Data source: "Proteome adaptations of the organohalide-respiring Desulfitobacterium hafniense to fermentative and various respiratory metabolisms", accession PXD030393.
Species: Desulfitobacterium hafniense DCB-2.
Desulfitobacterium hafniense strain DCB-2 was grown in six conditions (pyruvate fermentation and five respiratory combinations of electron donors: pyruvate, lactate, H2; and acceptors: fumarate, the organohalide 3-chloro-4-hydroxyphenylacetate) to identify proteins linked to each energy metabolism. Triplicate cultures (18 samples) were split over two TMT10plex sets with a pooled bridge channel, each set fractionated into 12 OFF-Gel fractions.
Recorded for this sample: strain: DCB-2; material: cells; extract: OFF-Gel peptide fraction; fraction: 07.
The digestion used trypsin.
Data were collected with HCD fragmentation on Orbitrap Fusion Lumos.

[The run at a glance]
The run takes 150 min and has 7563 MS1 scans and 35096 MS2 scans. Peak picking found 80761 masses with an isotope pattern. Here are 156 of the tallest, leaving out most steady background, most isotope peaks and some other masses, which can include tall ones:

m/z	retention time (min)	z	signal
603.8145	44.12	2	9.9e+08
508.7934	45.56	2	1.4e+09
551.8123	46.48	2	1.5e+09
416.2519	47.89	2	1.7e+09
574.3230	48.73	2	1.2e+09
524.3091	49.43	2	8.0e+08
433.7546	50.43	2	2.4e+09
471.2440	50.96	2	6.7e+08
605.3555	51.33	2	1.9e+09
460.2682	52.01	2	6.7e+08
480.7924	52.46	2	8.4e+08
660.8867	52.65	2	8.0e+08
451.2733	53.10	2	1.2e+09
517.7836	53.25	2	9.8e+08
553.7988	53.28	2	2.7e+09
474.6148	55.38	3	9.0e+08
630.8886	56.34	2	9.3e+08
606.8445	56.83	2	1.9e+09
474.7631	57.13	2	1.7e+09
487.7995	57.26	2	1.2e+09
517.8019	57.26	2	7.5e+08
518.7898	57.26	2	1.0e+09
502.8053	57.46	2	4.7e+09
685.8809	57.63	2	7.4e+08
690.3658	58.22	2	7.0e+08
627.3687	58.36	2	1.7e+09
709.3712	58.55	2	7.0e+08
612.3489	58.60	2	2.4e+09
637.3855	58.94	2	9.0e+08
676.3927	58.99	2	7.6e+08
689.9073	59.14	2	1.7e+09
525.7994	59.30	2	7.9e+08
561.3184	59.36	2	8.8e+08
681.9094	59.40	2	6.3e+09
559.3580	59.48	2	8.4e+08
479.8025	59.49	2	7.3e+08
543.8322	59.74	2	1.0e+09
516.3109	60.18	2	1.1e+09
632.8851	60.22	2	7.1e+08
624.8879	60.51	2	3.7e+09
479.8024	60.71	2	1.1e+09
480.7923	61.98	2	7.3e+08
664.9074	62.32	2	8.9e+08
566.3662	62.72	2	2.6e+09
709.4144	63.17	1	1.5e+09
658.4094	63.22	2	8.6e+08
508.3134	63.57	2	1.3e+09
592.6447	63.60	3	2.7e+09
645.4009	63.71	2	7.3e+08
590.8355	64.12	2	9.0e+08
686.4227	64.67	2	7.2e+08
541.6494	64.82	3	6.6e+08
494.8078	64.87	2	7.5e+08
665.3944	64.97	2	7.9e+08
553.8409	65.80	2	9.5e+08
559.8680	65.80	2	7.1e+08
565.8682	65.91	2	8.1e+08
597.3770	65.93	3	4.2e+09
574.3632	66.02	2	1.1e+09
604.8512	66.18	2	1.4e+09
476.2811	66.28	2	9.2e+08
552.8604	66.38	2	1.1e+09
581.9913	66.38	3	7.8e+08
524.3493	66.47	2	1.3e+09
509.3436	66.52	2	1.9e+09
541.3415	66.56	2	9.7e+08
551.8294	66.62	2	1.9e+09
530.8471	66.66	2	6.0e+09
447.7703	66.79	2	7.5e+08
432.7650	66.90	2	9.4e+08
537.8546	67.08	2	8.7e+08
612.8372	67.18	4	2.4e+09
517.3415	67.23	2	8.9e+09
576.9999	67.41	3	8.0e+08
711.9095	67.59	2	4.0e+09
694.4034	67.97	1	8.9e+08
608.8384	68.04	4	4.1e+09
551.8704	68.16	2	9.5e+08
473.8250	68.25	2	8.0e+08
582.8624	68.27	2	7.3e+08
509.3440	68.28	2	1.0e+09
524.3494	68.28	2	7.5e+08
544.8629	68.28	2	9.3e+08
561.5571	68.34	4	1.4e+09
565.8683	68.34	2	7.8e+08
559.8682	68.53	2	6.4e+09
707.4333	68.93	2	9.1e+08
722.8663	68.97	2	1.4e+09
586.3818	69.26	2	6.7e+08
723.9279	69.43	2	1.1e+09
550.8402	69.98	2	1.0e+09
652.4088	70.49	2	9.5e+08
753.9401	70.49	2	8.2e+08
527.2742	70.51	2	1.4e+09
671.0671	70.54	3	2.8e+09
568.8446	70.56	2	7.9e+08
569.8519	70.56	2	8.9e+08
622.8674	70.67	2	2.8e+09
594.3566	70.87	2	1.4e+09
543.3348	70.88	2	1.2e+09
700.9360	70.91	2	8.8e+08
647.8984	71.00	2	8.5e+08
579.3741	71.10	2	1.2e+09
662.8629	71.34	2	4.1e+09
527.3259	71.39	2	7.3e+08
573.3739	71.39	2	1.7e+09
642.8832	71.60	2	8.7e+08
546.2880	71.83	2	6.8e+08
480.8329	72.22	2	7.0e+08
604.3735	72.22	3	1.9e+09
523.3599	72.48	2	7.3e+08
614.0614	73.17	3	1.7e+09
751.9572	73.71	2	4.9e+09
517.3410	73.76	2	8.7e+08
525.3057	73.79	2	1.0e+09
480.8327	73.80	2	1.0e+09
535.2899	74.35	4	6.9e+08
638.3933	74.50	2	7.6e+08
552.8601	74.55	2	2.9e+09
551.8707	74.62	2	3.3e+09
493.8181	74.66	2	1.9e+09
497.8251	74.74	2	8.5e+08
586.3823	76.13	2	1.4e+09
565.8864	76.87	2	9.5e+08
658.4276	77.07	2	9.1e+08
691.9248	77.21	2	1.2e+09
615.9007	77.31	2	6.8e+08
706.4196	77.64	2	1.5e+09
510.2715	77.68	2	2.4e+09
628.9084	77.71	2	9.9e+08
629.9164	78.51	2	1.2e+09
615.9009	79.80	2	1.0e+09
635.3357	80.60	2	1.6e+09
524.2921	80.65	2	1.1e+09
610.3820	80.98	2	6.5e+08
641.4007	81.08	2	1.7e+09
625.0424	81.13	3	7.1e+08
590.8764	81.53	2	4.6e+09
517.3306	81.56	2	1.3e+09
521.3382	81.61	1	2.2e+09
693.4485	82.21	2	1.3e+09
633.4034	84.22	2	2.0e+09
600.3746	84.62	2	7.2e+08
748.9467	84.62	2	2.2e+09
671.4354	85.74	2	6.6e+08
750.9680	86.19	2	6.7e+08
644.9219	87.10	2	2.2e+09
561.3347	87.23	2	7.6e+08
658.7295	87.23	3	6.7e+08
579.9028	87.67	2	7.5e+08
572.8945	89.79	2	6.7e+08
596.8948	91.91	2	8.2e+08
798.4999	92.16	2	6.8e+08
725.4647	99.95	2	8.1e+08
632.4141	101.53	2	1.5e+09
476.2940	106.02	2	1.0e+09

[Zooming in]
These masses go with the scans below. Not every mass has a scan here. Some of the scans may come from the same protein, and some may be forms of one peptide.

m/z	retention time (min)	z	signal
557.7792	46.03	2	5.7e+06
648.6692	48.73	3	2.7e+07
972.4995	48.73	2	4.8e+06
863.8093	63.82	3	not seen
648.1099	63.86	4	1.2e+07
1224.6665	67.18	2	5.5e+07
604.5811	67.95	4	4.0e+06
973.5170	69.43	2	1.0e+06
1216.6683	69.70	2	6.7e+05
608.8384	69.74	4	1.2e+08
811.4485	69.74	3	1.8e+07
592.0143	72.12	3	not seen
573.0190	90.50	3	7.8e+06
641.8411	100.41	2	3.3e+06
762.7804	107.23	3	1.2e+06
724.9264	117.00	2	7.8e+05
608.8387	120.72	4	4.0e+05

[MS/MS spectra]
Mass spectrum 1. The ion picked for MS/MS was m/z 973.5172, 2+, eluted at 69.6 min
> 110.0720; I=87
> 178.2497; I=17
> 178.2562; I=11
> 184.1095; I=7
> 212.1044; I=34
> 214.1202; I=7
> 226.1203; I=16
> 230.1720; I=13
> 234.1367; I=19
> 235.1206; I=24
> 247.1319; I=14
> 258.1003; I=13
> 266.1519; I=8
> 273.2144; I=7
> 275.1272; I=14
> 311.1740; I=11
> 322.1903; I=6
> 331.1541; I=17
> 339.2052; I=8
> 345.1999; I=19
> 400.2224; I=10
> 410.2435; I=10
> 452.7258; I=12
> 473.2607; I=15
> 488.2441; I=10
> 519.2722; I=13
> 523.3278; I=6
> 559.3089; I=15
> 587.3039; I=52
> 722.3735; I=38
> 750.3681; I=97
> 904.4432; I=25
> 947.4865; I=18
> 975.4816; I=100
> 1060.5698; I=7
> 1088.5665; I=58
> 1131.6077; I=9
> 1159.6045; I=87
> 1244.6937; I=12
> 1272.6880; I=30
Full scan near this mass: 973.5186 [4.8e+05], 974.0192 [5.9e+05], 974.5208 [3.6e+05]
Best match: [TMT6plex]-DQNYPGAIAIHHPNVA (99%)
Marked peaks: imm H = 110.0720, internal-PN-CO = 184.1095, internal-PN = 212.1044, internal-NV = 214.1202, internal-PGA = 226.1203, intact tag = 230.1720, internal-HP = 235.1206, internal-HH-CO = 247.1319, internal-HH = 275.1272, internal-PNV = 311.1740, internal-AIH = 322.1903, internal-PGAI = 339.2052, b1 = 345.1999, y4 = 400.2224, internal-PGAIA = 410.2435, b2 = 473.2607, internal-PGAIAI = 523.3278, a3 = 559.3089, b3 = 587.3039, a4 = 722.3735, b4 = 750.3681, b6 = 904.4432, a7 = 947.4865, b7 = 975.4816, a8 = 1060.5698, b8 = 1088.5665, a9 = 1131.6077, b9 = 1159.6045, a10 = 1244.6937, b10 = 1272.6880

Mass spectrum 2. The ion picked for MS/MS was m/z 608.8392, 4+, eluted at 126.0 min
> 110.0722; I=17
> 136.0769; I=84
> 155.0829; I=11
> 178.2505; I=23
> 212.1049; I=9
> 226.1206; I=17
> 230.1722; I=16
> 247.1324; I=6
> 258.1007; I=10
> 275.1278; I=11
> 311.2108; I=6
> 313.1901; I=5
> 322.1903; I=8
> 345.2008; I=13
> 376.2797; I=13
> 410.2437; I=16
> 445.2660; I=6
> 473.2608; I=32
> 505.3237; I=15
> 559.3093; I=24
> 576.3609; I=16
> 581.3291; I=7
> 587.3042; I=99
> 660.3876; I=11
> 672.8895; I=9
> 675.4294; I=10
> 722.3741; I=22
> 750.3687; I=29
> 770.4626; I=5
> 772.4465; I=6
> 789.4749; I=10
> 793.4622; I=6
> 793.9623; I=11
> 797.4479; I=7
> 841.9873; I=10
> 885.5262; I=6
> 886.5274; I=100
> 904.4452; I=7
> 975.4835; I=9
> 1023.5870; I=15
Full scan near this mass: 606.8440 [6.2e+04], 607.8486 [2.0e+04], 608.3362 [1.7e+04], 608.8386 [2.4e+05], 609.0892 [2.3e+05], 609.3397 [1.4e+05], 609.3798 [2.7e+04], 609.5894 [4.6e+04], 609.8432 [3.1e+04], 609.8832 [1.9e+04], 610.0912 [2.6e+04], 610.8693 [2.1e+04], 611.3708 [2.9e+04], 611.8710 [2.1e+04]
Against scan 1, the neutral mass is about 486.31 Da heavier. Shared peaks include that scan's b1, b2, b3, b4, b6 and b7. Moved by the same mass: that scan's y4 to 886.5274 (y6 here).
Best match: [TMT6plex]-DQNYPGAIAIHHPNVAEK[TMT6plex] (99%)
Marked peaks: imm H = 110.0722, imm Y = 136.0769, internal-PG = 155.0829, internal-PN = 212.1049, internal-PGA = 226.1206, intact tag = 230.1722, internal-HH-CO = 247.1324, internal-HH = 275.1278, internal-GAIA = 313.1901, internal-AIH = 322.1903, b1 = 345.2008, y1 = 376.2797, internal-PGAIA = 410.2437, a2 = 445.2660, b2 = 473.2608, y2 = 505.3237, a3 = 559.3093, y3 = 576.3609, b3 = 587.3042, y10^2 = 672.8895, y4 = 675.4294, a4 = 722.3741, b4 = 750.3687, y5-NH3 = 772.4465, y5 = 789.4749, y13^2 = 793.4622, y13^2 13C = 793.9623, y14^2 = 841.9873, y6 = 886.5274, b6 = 904.4452, b7 = 975.4835, y7 = 1023.5870

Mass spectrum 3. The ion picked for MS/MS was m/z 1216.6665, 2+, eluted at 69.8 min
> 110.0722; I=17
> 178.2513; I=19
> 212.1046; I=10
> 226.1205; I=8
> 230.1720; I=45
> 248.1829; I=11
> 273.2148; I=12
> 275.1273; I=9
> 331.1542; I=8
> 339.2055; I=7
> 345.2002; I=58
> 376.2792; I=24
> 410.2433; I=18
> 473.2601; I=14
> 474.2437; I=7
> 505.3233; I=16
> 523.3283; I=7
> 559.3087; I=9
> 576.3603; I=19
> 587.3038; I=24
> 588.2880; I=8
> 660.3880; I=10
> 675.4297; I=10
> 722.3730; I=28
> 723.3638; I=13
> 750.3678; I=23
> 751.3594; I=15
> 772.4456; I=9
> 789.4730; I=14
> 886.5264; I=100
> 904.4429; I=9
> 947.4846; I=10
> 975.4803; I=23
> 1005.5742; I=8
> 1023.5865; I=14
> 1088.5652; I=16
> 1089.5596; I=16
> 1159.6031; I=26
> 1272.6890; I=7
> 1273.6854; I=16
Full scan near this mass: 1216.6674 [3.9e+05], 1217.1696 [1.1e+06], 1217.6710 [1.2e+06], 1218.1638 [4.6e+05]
The same neutral mass as scan 2, in a different charge state, but 56 min earlier. Recurring here: that scan's b7, y1, y2, y3, y4, y5, y6 and y7.
Best match: [TMT6plex]-DQNYPGAIAIHHPNVAEK[TMT6plex] (99%)
Marked peaks: imm H = 110.0722, internal-PN = 212.1046, internal-PGA = 226.1205, intact tag = 230.1720, internal-HH = 275.1273, internal-PGAI = 339.2055, b1 = 345.2002, y1 = 376.2792, internal-PGAIA = 410.2433, b2 = 473.2601, y2 = 505.3233, internal-PGAIAI = 523.3283, a3 = 559.3087, y3 = 576.3603, b3 = 587.3038, y4 = 675.4297, a4 = 722.3730, b4 = 750.3678, y5-NH3 = 772.4456, y5 = 789.4730, y6 = 886.5264, b6 = 904.4429, a7 = 947.4846, b7 = 975.4803, y7-H2O = 1005.5742, y7 = 1023.5865, b8 = 1088.5652, b8 13C = 1089.5596, b9 = 1159.6031, b10 = 1272.6890

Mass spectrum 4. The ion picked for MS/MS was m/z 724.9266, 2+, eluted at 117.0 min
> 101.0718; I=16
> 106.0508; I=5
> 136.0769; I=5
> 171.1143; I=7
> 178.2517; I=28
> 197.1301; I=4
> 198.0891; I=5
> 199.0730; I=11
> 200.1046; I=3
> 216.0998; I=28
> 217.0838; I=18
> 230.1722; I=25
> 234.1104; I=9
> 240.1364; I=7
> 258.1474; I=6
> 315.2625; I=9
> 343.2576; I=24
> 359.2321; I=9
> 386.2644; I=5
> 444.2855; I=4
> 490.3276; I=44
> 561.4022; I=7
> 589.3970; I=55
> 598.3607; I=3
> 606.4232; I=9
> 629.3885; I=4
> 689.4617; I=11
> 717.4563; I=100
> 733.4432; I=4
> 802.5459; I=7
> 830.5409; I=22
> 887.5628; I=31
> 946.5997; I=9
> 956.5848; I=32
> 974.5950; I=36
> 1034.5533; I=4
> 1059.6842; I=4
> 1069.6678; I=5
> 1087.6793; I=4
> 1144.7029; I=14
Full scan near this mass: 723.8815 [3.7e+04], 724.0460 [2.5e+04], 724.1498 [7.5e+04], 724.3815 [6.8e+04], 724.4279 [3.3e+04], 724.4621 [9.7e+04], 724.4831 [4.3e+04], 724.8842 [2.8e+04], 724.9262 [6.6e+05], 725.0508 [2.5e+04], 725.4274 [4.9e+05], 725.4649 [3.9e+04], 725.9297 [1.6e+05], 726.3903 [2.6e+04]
Best match: [TMT6plex]-LFVQIGSLGAQS (99%)
Marked peaks: imm Q = 101.0718, y1 = 106.0508, internal-IG = 171.1143, internal-AQ = 200.1046, y2-H2O = 216.0998, y2-NH3 = 217.0838, intact tag = 230.1722, y2 = 234.1104, internal-IGS-H2O = 240.1364, internal-IGS = 258.1474, a1 = 315.2625, b1 = 343.2576, b2 = 490.3276, a3 = 561.4022, b3 = 589.3970, a4 = 689.4617, b4 = 717.4563, a5 = 802.5459, b5 = 830.5409, b6 = 887.5628, a7 = 946.5997, b7-H2O = 956.5848, b7 = 974.5950, a8 = 1059.6842, b8-H2O = 1069.6678, b8 = 1087.6793, b9 = 1144.7029

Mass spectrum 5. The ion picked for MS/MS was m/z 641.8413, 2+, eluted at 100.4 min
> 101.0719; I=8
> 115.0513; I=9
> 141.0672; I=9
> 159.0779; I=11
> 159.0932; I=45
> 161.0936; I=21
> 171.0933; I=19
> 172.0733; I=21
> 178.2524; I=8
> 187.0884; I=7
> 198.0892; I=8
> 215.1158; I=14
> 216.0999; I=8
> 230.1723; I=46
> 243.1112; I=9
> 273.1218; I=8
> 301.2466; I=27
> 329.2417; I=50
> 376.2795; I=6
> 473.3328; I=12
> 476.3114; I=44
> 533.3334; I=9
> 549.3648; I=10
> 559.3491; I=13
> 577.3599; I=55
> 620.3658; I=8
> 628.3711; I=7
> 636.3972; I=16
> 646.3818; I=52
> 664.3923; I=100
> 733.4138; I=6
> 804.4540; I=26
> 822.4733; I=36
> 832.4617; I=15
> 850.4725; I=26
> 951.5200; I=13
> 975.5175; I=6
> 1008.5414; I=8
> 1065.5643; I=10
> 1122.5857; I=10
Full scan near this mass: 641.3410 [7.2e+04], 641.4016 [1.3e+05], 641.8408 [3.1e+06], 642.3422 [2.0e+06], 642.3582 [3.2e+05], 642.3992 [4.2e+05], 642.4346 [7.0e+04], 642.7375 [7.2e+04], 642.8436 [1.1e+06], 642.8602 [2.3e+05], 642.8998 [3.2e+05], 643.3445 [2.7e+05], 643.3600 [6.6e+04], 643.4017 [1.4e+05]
Best match: [TMT6plex]-VFTSWTGGGAA (99%)
Marked peaks: internal-GG = 115.0513, internal-TG-H2O = 141.0672, internal-TG = 159.0779, imm W = 159.0932, y2 = 161.0936, internal-GGG = 172.0733, internal-TGG-H2O = 198.0892, internal-TGG = 216.0999, intact tag = 230.1723, internal-GGGA = 243.1112, internal-TGGG = 273.1218, a1 = 301.2466, b1 = 329.2417, b2 = 476.3114, a3 = 549.3648, b3-H2O = 559.3491, b3 = 577.3599, a4 = 636.3972, b4-H2O = 646.3818, b4 = 664.3923, a5 = 822.4733, b5-H2O = 832.4617, b5 = 850.4725, b6 = 951.5200, b7 = 1008.5414, b8 = 1065.5643, b9 = 1122.5857

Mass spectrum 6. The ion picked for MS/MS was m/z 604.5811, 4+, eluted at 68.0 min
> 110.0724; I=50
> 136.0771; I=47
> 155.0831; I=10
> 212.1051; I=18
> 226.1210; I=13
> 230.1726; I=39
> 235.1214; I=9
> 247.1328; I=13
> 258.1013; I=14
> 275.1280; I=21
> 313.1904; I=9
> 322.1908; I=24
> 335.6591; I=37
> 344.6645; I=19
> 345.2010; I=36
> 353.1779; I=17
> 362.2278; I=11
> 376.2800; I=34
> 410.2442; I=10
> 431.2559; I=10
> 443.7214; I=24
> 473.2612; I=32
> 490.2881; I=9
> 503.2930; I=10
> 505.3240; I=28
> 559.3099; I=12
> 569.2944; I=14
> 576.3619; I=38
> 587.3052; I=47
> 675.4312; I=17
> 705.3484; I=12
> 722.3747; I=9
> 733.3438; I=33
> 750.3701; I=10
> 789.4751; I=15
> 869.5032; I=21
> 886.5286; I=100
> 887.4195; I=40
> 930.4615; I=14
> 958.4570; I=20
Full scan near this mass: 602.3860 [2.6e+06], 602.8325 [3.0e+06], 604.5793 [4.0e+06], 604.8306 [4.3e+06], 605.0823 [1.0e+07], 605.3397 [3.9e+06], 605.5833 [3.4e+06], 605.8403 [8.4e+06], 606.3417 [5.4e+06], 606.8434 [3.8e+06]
Best match: no confident match

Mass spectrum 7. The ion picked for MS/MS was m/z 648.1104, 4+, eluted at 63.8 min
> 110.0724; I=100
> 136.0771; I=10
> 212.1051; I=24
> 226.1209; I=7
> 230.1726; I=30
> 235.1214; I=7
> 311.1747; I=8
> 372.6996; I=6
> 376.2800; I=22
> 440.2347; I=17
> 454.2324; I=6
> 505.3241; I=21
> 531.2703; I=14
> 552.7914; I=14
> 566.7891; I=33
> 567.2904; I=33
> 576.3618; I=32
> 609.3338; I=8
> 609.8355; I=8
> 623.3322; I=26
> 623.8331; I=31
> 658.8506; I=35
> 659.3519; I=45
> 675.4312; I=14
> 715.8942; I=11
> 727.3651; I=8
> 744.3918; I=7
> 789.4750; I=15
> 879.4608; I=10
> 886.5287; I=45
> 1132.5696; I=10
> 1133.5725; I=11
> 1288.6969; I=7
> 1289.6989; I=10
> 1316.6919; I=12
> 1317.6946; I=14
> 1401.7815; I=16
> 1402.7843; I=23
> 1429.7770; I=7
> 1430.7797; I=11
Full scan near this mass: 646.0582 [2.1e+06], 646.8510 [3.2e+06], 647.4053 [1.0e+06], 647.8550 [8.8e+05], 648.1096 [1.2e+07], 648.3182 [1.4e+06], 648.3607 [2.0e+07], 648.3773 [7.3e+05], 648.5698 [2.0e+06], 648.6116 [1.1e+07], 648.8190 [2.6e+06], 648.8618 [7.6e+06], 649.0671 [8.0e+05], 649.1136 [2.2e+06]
Relative to scan 2, the neutral mass is about 157.08 Da heavier. Recurring here: scan 2's y1, y2, y3, y4, y5 and y6. Shifted by that mass: scan 2's b3 to 744.3918 (b4 here), b7 to 1132.5696 (b8 here).
Best match: [TMT6plex]-RDQN[Deamidated]YPGAIAIHHPNVAEK[TMT6plex] (50%); or [TMT6plex]-RDQ[Deamidated]NYPGAIAIHHPNVAEK[TMT6plex] (45%)
Marked peaks (best match): imm H = 110.0724, imm Y = 136.0771, internal-PN = 212.1051, internal-PGA = 226.1209, intact tag = 230.1726, internal-HP = 235.1214, internal-PNV = 311.1747, b4^2 = 372.6996, y1 = 376.2800, b5^2 = 454.2324, y2 = 505.3241, b7^2 = 531.2703, b8^2 = 566.7891, b8^2 13C = 567.2904, y3 = 576.3618, b9^2 = 623.3322, b9^2 13C = 623.8331, b10^2 = 658.8506, b10^2 13C = 659.3519, y4 = 675.4312, b4-NH3 = 727.3651, b4 = 744.3918, y5 = 789.4750, y6 = 886.5287, b8 = 1132.5696, b8 13C = 1133.5725, a10 = 1288.6969, a10 13C = 1289.6989, b10 = 1316.6919, b10 13C = 1317.6946, a11 = 1401.7815, a11 13C = 1402.7843, b11 = 1429.7770, b11 13C = 1430.7797

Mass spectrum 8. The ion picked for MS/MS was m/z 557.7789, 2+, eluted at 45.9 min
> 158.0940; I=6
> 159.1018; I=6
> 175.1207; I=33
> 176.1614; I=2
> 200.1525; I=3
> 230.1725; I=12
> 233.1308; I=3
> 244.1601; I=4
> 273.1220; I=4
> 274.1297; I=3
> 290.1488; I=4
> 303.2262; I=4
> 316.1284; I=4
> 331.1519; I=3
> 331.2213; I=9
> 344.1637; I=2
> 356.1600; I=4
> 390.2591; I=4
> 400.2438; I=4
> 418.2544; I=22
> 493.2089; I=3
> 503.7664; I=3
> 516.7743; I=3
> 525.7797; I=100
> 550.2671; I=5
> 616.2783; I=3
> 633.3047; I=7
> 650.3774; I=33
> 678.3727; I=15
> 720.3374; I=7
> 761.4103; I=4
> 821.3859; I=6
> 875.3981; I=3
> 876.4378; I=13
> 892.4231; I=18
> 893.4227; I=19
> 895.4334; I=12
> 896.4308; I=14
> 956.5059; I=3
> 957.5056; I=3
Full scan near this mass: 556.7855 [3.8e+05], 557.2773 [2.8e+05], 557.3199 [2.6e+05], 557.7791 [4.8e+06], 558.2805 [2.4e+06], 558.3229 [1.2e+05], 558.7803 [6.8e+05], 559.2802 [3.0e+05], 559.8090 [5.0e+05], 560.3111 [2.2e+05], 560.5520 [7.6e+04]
Best match: [TMT6plex]-TSPYM[Oxidation]DR (99%)
Marked peaks: y1-NH3 = 158.0940, y1 = 175.1207, intact tag = 230.1725, y2-NH3 = 273.1220, y2 = 290.1488, a1 = 303.2262, b1 = 331.2213, a2 = 390.2591, b2-H2O = 400.2438, b2 = 418.2544, p-CH4SO^2 = 525.7797, y5-CH4SO = 633.3047, a4 = 650.3774, b4 = 678.3727, y6-CH4SO = 720.3374, b5-CH4SO = 761.4103, b6-CH4SO = 876.4378

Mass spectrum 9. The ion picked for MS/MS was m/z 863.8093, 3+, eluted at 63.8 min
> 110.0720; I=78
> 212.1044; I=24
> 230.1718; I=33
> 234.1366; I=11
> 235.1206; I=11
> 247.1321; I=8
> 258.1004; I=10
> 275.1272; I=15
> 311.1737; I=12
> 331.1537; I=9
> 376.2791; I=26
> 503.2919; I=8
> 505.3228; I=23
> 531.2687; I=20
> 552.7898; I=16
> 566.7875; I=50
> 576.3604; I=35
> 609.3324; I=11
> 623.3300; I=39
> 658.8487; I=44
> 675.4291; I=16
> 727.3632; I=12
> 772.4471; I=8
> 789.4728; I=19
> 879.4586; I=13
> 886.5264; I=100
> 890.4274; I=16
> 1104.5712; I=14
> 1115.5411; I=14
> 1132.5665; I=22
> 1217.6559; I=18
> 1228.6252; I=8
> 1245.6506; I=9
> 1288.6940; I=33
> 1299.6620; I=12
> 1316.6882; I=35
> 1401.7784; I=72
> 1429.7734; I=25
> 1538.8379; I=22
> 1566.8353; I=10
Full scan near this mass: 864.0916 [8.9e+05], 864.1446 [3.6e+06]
Against scan 2, this peptide measures about 157.08 Da heavier. The peaks in common include that scan's y1, y2, y3, y4, y5 and y6. Shifted by that mass: that scan's b7 to 1132.5665 (b8 here).
Best match: [TMT6plex]-RDQ[Deamidated]NYPGAIAIHHPNVAEK[TMT6plex] (60%); or [TMT6plex]-RDQN[Deamidated]YPGAIAIHHPNVAEK[TMT6plex] (35%)
Marked peaks (best match): imm H = 110.0720, internal-PN = 212.1044, intact tag = 230.1718, internal-HP = 235.1206, internal-HH-CO = 247.1321, internal-HH = 275.1272, internal-PNV = 311.1737, y1 = 376.2791, y7-H2O^2 = 503.2919, y2 = 505.3228, b7^2 = 531.2687, b8^2 = 566.7875, y3 = 576.3604, b9^2 = 623.3300, b10^2 = 658.8487, y4 = 675.4291, b4-NH3 = 727.3632, y5-NH3 = 772.4471, y5 = 789.4728, y6 = 886.5264, b5-NH3 = 890.4274, a8 = 1104.5712, b8-NH3 = 1115.5411, b8 = 1132.5665, a9 = 1217.6559, b9-NH3 = 1228.6252, b9 = 1245.6506, a10 = 1288.6940, b10-NH3 = 1299.6620, b10 = 1316.6882, a11 = 1401.7784, b11 = 1429.7734, a12 = 1538.8379, b12 = 1566.8353

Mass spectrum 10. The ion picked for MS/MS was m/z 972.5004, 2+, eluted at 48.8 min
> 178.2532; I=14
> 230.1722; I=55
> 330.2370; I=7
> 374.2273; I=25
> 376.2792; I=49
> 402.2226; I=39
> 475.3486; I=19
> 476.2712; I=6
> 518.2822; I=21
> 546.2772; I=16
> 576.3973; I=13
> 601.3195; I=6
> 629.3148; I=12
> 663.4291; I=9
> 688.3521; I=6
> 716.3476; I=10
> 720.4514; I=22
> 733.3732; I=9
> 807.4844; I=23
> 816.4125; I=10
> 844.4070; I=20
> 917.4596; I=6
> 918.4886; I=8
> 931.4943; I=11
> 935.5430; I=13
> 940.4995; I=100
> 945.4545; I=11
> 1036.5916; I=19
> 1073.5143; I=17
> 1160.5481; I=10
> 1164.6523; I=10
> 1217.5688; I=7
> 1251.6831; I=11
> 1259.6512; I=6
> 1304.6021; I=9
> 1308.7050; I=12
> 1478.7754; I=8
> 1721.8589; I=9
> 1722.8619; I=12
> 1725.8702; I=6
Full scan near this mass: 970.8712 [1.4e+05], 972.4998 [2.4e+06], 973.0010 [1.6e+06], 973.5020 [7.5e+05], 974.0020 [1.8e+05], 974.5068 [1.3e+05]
Best match: [TMT6plex]-GDGSM[Oxidation]SQTQSGSTVK[TMT6plex] (99%)
Marked peaks: intact tag = 230.1722, a2 = 374.2273, y1 = 376.2792, b2 = 402.2226, y2 = 475.3486, a4 = 518.2822, b4 = 546.2772, y3 = 576.3973, b5-CH4SO = 629.3148, y4 = 663.4291, b6-CH4SO = 716.3476, y5 = 720.4514, y6 = 807.4844, b7-CH4SO = 844.4070, y7 = 935.5430, p-CH4SO^2 = 940.4995, b8-CH4SO = 945.4545, y8 = 1036.5916, b9-CH4SO = 1073.5143, b10-CH4SO = 1160.5481, y9 = 1164.6523, b11-CH4SO = 1217.5688, y10 = 1251.6831, b12-CH4SO = 1304.6021, y13-CH4SO = 1478.7754

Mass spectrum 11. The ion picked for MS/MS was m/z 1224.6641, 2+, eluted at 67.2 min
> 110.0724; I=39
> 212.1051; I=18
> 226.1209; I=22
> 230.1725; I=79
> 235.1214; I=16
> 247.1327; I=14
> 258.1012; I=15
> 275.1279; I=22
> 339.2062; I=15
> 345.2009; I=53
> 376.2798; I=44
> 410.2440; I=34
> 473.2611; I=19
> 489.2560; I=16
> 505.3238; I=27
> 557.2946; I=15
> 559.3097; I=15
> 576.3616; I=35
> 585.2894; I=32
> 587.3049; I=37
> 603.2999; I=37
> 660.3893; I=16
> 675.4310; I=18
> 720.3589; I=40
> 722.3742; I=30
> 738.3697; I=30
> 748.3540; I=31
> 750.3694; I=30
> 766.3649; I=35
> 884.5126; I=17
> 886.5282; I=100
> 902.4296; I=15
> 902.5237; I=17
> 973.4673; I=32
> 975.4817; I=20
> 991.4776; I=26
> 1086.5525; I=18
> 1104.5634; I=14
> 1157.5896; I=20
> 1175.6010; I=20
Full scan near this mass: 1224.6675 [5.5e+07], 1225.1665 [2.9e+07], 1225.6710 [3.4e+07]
Against scan 2, this peptide measures about 15.99 Da heavier. Recurring here: scan 2's b2, b3, b4, y1, y2, y3, y4 and y6. Moved by the same mass: scan 2's b7 to 991.4776.
Best match: [TMT6plex]-DQNYP[Oxidation]GAIAIHHPNVAEK[TMT6plex] (65%)
Marked peaks: imm H = 110.0724, internal-PN = 212.1051, intact tag = 230.1725, internal-HP = 235.1214, internal-HH-CO = 247.1327, internal-HH = 275.1279, b1 = 345.2009, y1 = 376.2798, b2 = 473.2611, y2 = 505.3238, a3 = 559.3097, y3 = 576.3616, b3 = 587.3049, y4 = 675.4310, a4 = 722.3742, b4 = 750.3694, y6 = 886.5282, b6-H2O = 902.4296, b7-H2O = 973.4673, b7 = 991.4776, b8-H2O = 1086.5525, b8 = 1104.5634, b9-H2O = 1157.5896, b9 = 1175.6010

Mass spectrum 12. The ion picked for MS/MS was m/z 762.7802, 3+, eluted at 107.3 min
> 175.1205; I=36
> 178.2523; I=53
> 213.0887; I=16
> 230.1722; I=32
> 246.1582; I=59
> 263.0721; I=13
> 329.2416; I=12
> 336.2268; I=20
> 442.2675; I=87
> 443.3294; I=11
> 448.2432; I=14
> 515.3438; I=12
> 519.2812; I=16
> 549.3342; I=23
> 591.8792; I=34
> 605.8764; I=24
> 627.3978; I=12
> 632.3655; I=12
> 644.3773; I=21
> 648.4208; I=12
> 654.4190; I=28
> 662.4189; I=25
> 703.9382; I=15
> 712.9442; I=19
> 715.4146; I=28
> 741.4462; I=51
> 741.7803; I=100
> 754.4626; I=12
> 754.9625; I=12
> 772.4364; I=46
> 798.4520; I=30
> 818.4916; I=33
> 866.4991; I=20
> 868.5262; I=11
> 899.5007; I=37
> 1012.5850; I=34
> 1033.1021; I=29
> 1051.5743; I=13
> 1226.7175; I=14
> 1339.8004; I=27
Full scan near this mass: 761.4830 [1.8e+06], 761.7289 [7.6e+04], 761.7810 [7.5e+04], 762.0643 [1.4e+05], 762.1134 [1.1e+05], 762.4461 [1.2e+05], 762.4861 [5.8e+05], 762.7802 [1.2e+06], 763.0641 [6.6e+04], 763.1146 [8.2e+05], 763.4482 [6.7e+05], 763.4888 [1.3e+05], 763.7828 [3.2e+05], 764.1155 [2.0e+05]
Best match: [TMT6plex]-ATLRPDLTILTM[Oxidation]AGVLEAR (99%)
Marked peaks: y1 = 175.1205, internal-PD = 213.0887, intact tag = 230.1722, y2 = 246.1582, b4^2 = 336.2268, b6^2 = 442.2675, b3 = 515.3438, b8^2 = 549.3342, b9^2 = 605.8764, y6 = 644.3773, b4-NH3 = 654.4190, b10^2 = 662.4189, b11-H2O^2 = 703.9382, b11^2 = 712.9442, y7 = 715.4146, p-CH4SO^3 = 741.4462, p-CH4SO^3 13C = 741.7803, y8-CH4SO = 798.4520, b6-NH3 = 866.4991, y9-CH4SO = 899.5007, b17-NH3^2 = 1012.5850, y12-CH4SO = 1226.7175, y13-CH4SO = 1339.8004

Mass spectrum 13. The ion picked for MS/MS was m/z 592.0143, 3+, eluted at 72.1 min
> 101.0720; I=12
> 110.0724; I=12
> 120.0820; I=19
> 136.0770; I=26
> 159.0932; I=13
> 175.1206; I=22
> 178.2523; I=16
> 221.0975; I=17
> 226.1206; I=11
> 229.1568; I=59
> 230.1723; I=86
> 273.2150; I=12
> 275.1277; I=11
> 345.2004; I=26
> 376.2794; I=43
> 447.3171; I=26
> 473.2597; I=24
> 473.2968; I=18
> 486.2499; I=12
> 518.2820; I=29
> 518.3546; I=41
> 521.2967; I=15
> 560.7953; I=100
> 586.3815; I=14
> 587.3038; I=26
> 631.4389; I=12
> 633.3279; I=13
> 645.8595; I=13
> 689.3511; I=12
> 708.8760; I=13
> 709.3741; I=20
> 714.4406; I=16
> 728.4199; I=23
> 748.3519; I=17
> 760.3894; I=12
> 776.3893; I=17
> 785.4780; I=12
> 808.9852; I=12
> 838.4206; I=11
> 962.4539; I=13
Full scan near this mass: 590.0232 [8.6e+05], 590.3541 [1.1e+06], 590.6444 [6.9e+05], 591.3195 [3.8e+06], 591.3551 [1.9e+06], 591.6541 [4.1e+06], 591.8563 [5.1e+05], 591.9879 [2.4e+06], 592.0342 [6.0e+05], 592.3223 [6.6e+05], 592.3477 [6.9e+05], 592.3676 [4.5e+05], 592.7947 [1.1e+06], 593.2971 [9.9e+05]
Best match: [TMT6plex]-NSSPITGEQIAAK[TMT6plex] (99%)
Marked peaks: imm Q = 101.0720, intact tag = 230.1723, y1 = 376.2794, y2 = 447.3171, b3 = 518.2820, y3 = 518.3546, y4 = 631.4389, b5 = 728.4199

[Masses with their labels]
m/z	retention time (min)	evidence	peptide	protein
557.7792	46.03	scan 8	[TMT6plex]-TSPYM[Oxidation]DR	Helix-turn-helix type 11 domain protein (B8FUI9)
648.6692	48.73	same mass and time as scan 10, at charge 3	[TMT6plex]-GDGSM[Oxidation]SQTQSGSTVK[TMT6plex]	Protease 1 (P15636) of Achromobacter lyticus, a contaminant
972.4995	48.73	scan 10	[TMT6plex]-GDGSM[Oxidation]SQTQSGSTVK[TMT6plex]	Protease 1 (P15636) of Achromobacter lyticus, a contaminant
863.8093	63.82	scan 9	[TMT6plex]-RDQ[Deamidated]NYPGAIAIHHPNVAEK[TMT6plex] (site uncertain)	Protease 1 (P15636) of Achromobacter lyticus, a contaminant
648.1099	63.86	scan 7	[TMT6plex]-RDQN[Deamidated]YPGAIAIHHPNVAEK[TMT6plex] (site uncertain)	Protease 1 (P15636) of Achromobacter lyticus, a contaminant
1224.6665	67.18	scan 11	[TMT6plex]-DQNYP[Oxidation]GAIAIHHPNVAEK[TMT6plex] (uncertain)	Protease 1 (P15636) of Achromobacter lyticus, a contaminant, if the peptide is right
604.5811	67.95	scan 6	unlabelled	-
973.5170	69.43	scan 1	[TMT6plex]-DQNYPGAIAIHHPNVA	Protease 1 (P15636) of Achromobacter lyticus, a contaminant
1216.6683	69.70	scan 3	[TMT6plex]-DQNYPGAIAIHHPNVAEK[TMT6plex]	Protease 1 (P15636) of Achromobacter lyticus, a contaminant
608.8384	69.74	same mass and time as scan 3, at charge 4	[TMT6plex]-DQNYPGAIAIHHPNVAEK[TMT6plex]	Protease 1 (P15636) of Achromobacter lyticus, a contaminant
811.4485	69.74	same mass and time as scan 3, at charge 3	[TMT6plex]-DQNYPGAIAIHHPNVAEK[TMT6plex]	Protease 1 (P15636) of Achromobacter lyticus, a contaminant
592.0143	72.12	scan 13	[TMT6plex]-NSSPITGEQIAAK[TMT6plex]	Helix-turn-helix type 11 domain protein (B8FUI9)
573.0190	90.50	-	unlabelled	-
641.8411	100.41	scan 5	[TMT6plex]-VFTSWTGGGAA	Protease 1 (P15636) of Achromobacter lyticus, a contaminant
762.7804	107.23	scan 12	[TMT6plex]-ATLRPDLTILTM[Oxidation]AGVLEAR	Helix-turn-helix type 11 domain protein (B8FUI9)
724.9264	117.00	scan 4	[TMT6plex]-LFVQIGSLGAQS	Helix-turn-helix type 11 domain protein (B8FUI9)
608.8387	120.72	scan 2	[TMT6plex]-DQNYPGAIAIHHPNVAEK[TMT6plex]	Protease 1 (P15636) of Achromobacter lyticus, a contaminant

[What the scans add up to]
- Scans 1, 2, 3, 5, 7, 9 and 10: 5 peptides of Protease 1 (P15636, Achromobacter lyticus), a common contaminant. These scans cover residues 297-311, 342-360 and 435-445 of its 653 residues. Scan 11 may belong here too.
- Scans 4, 8, 12 and 13: 4 peptides of Helix-turn-helix type 11 domain protein (Dhaf_4253, B8FUI9). These scans cover residues 16-28, 34-52, 65-71 and 204-215 of its 215 residues.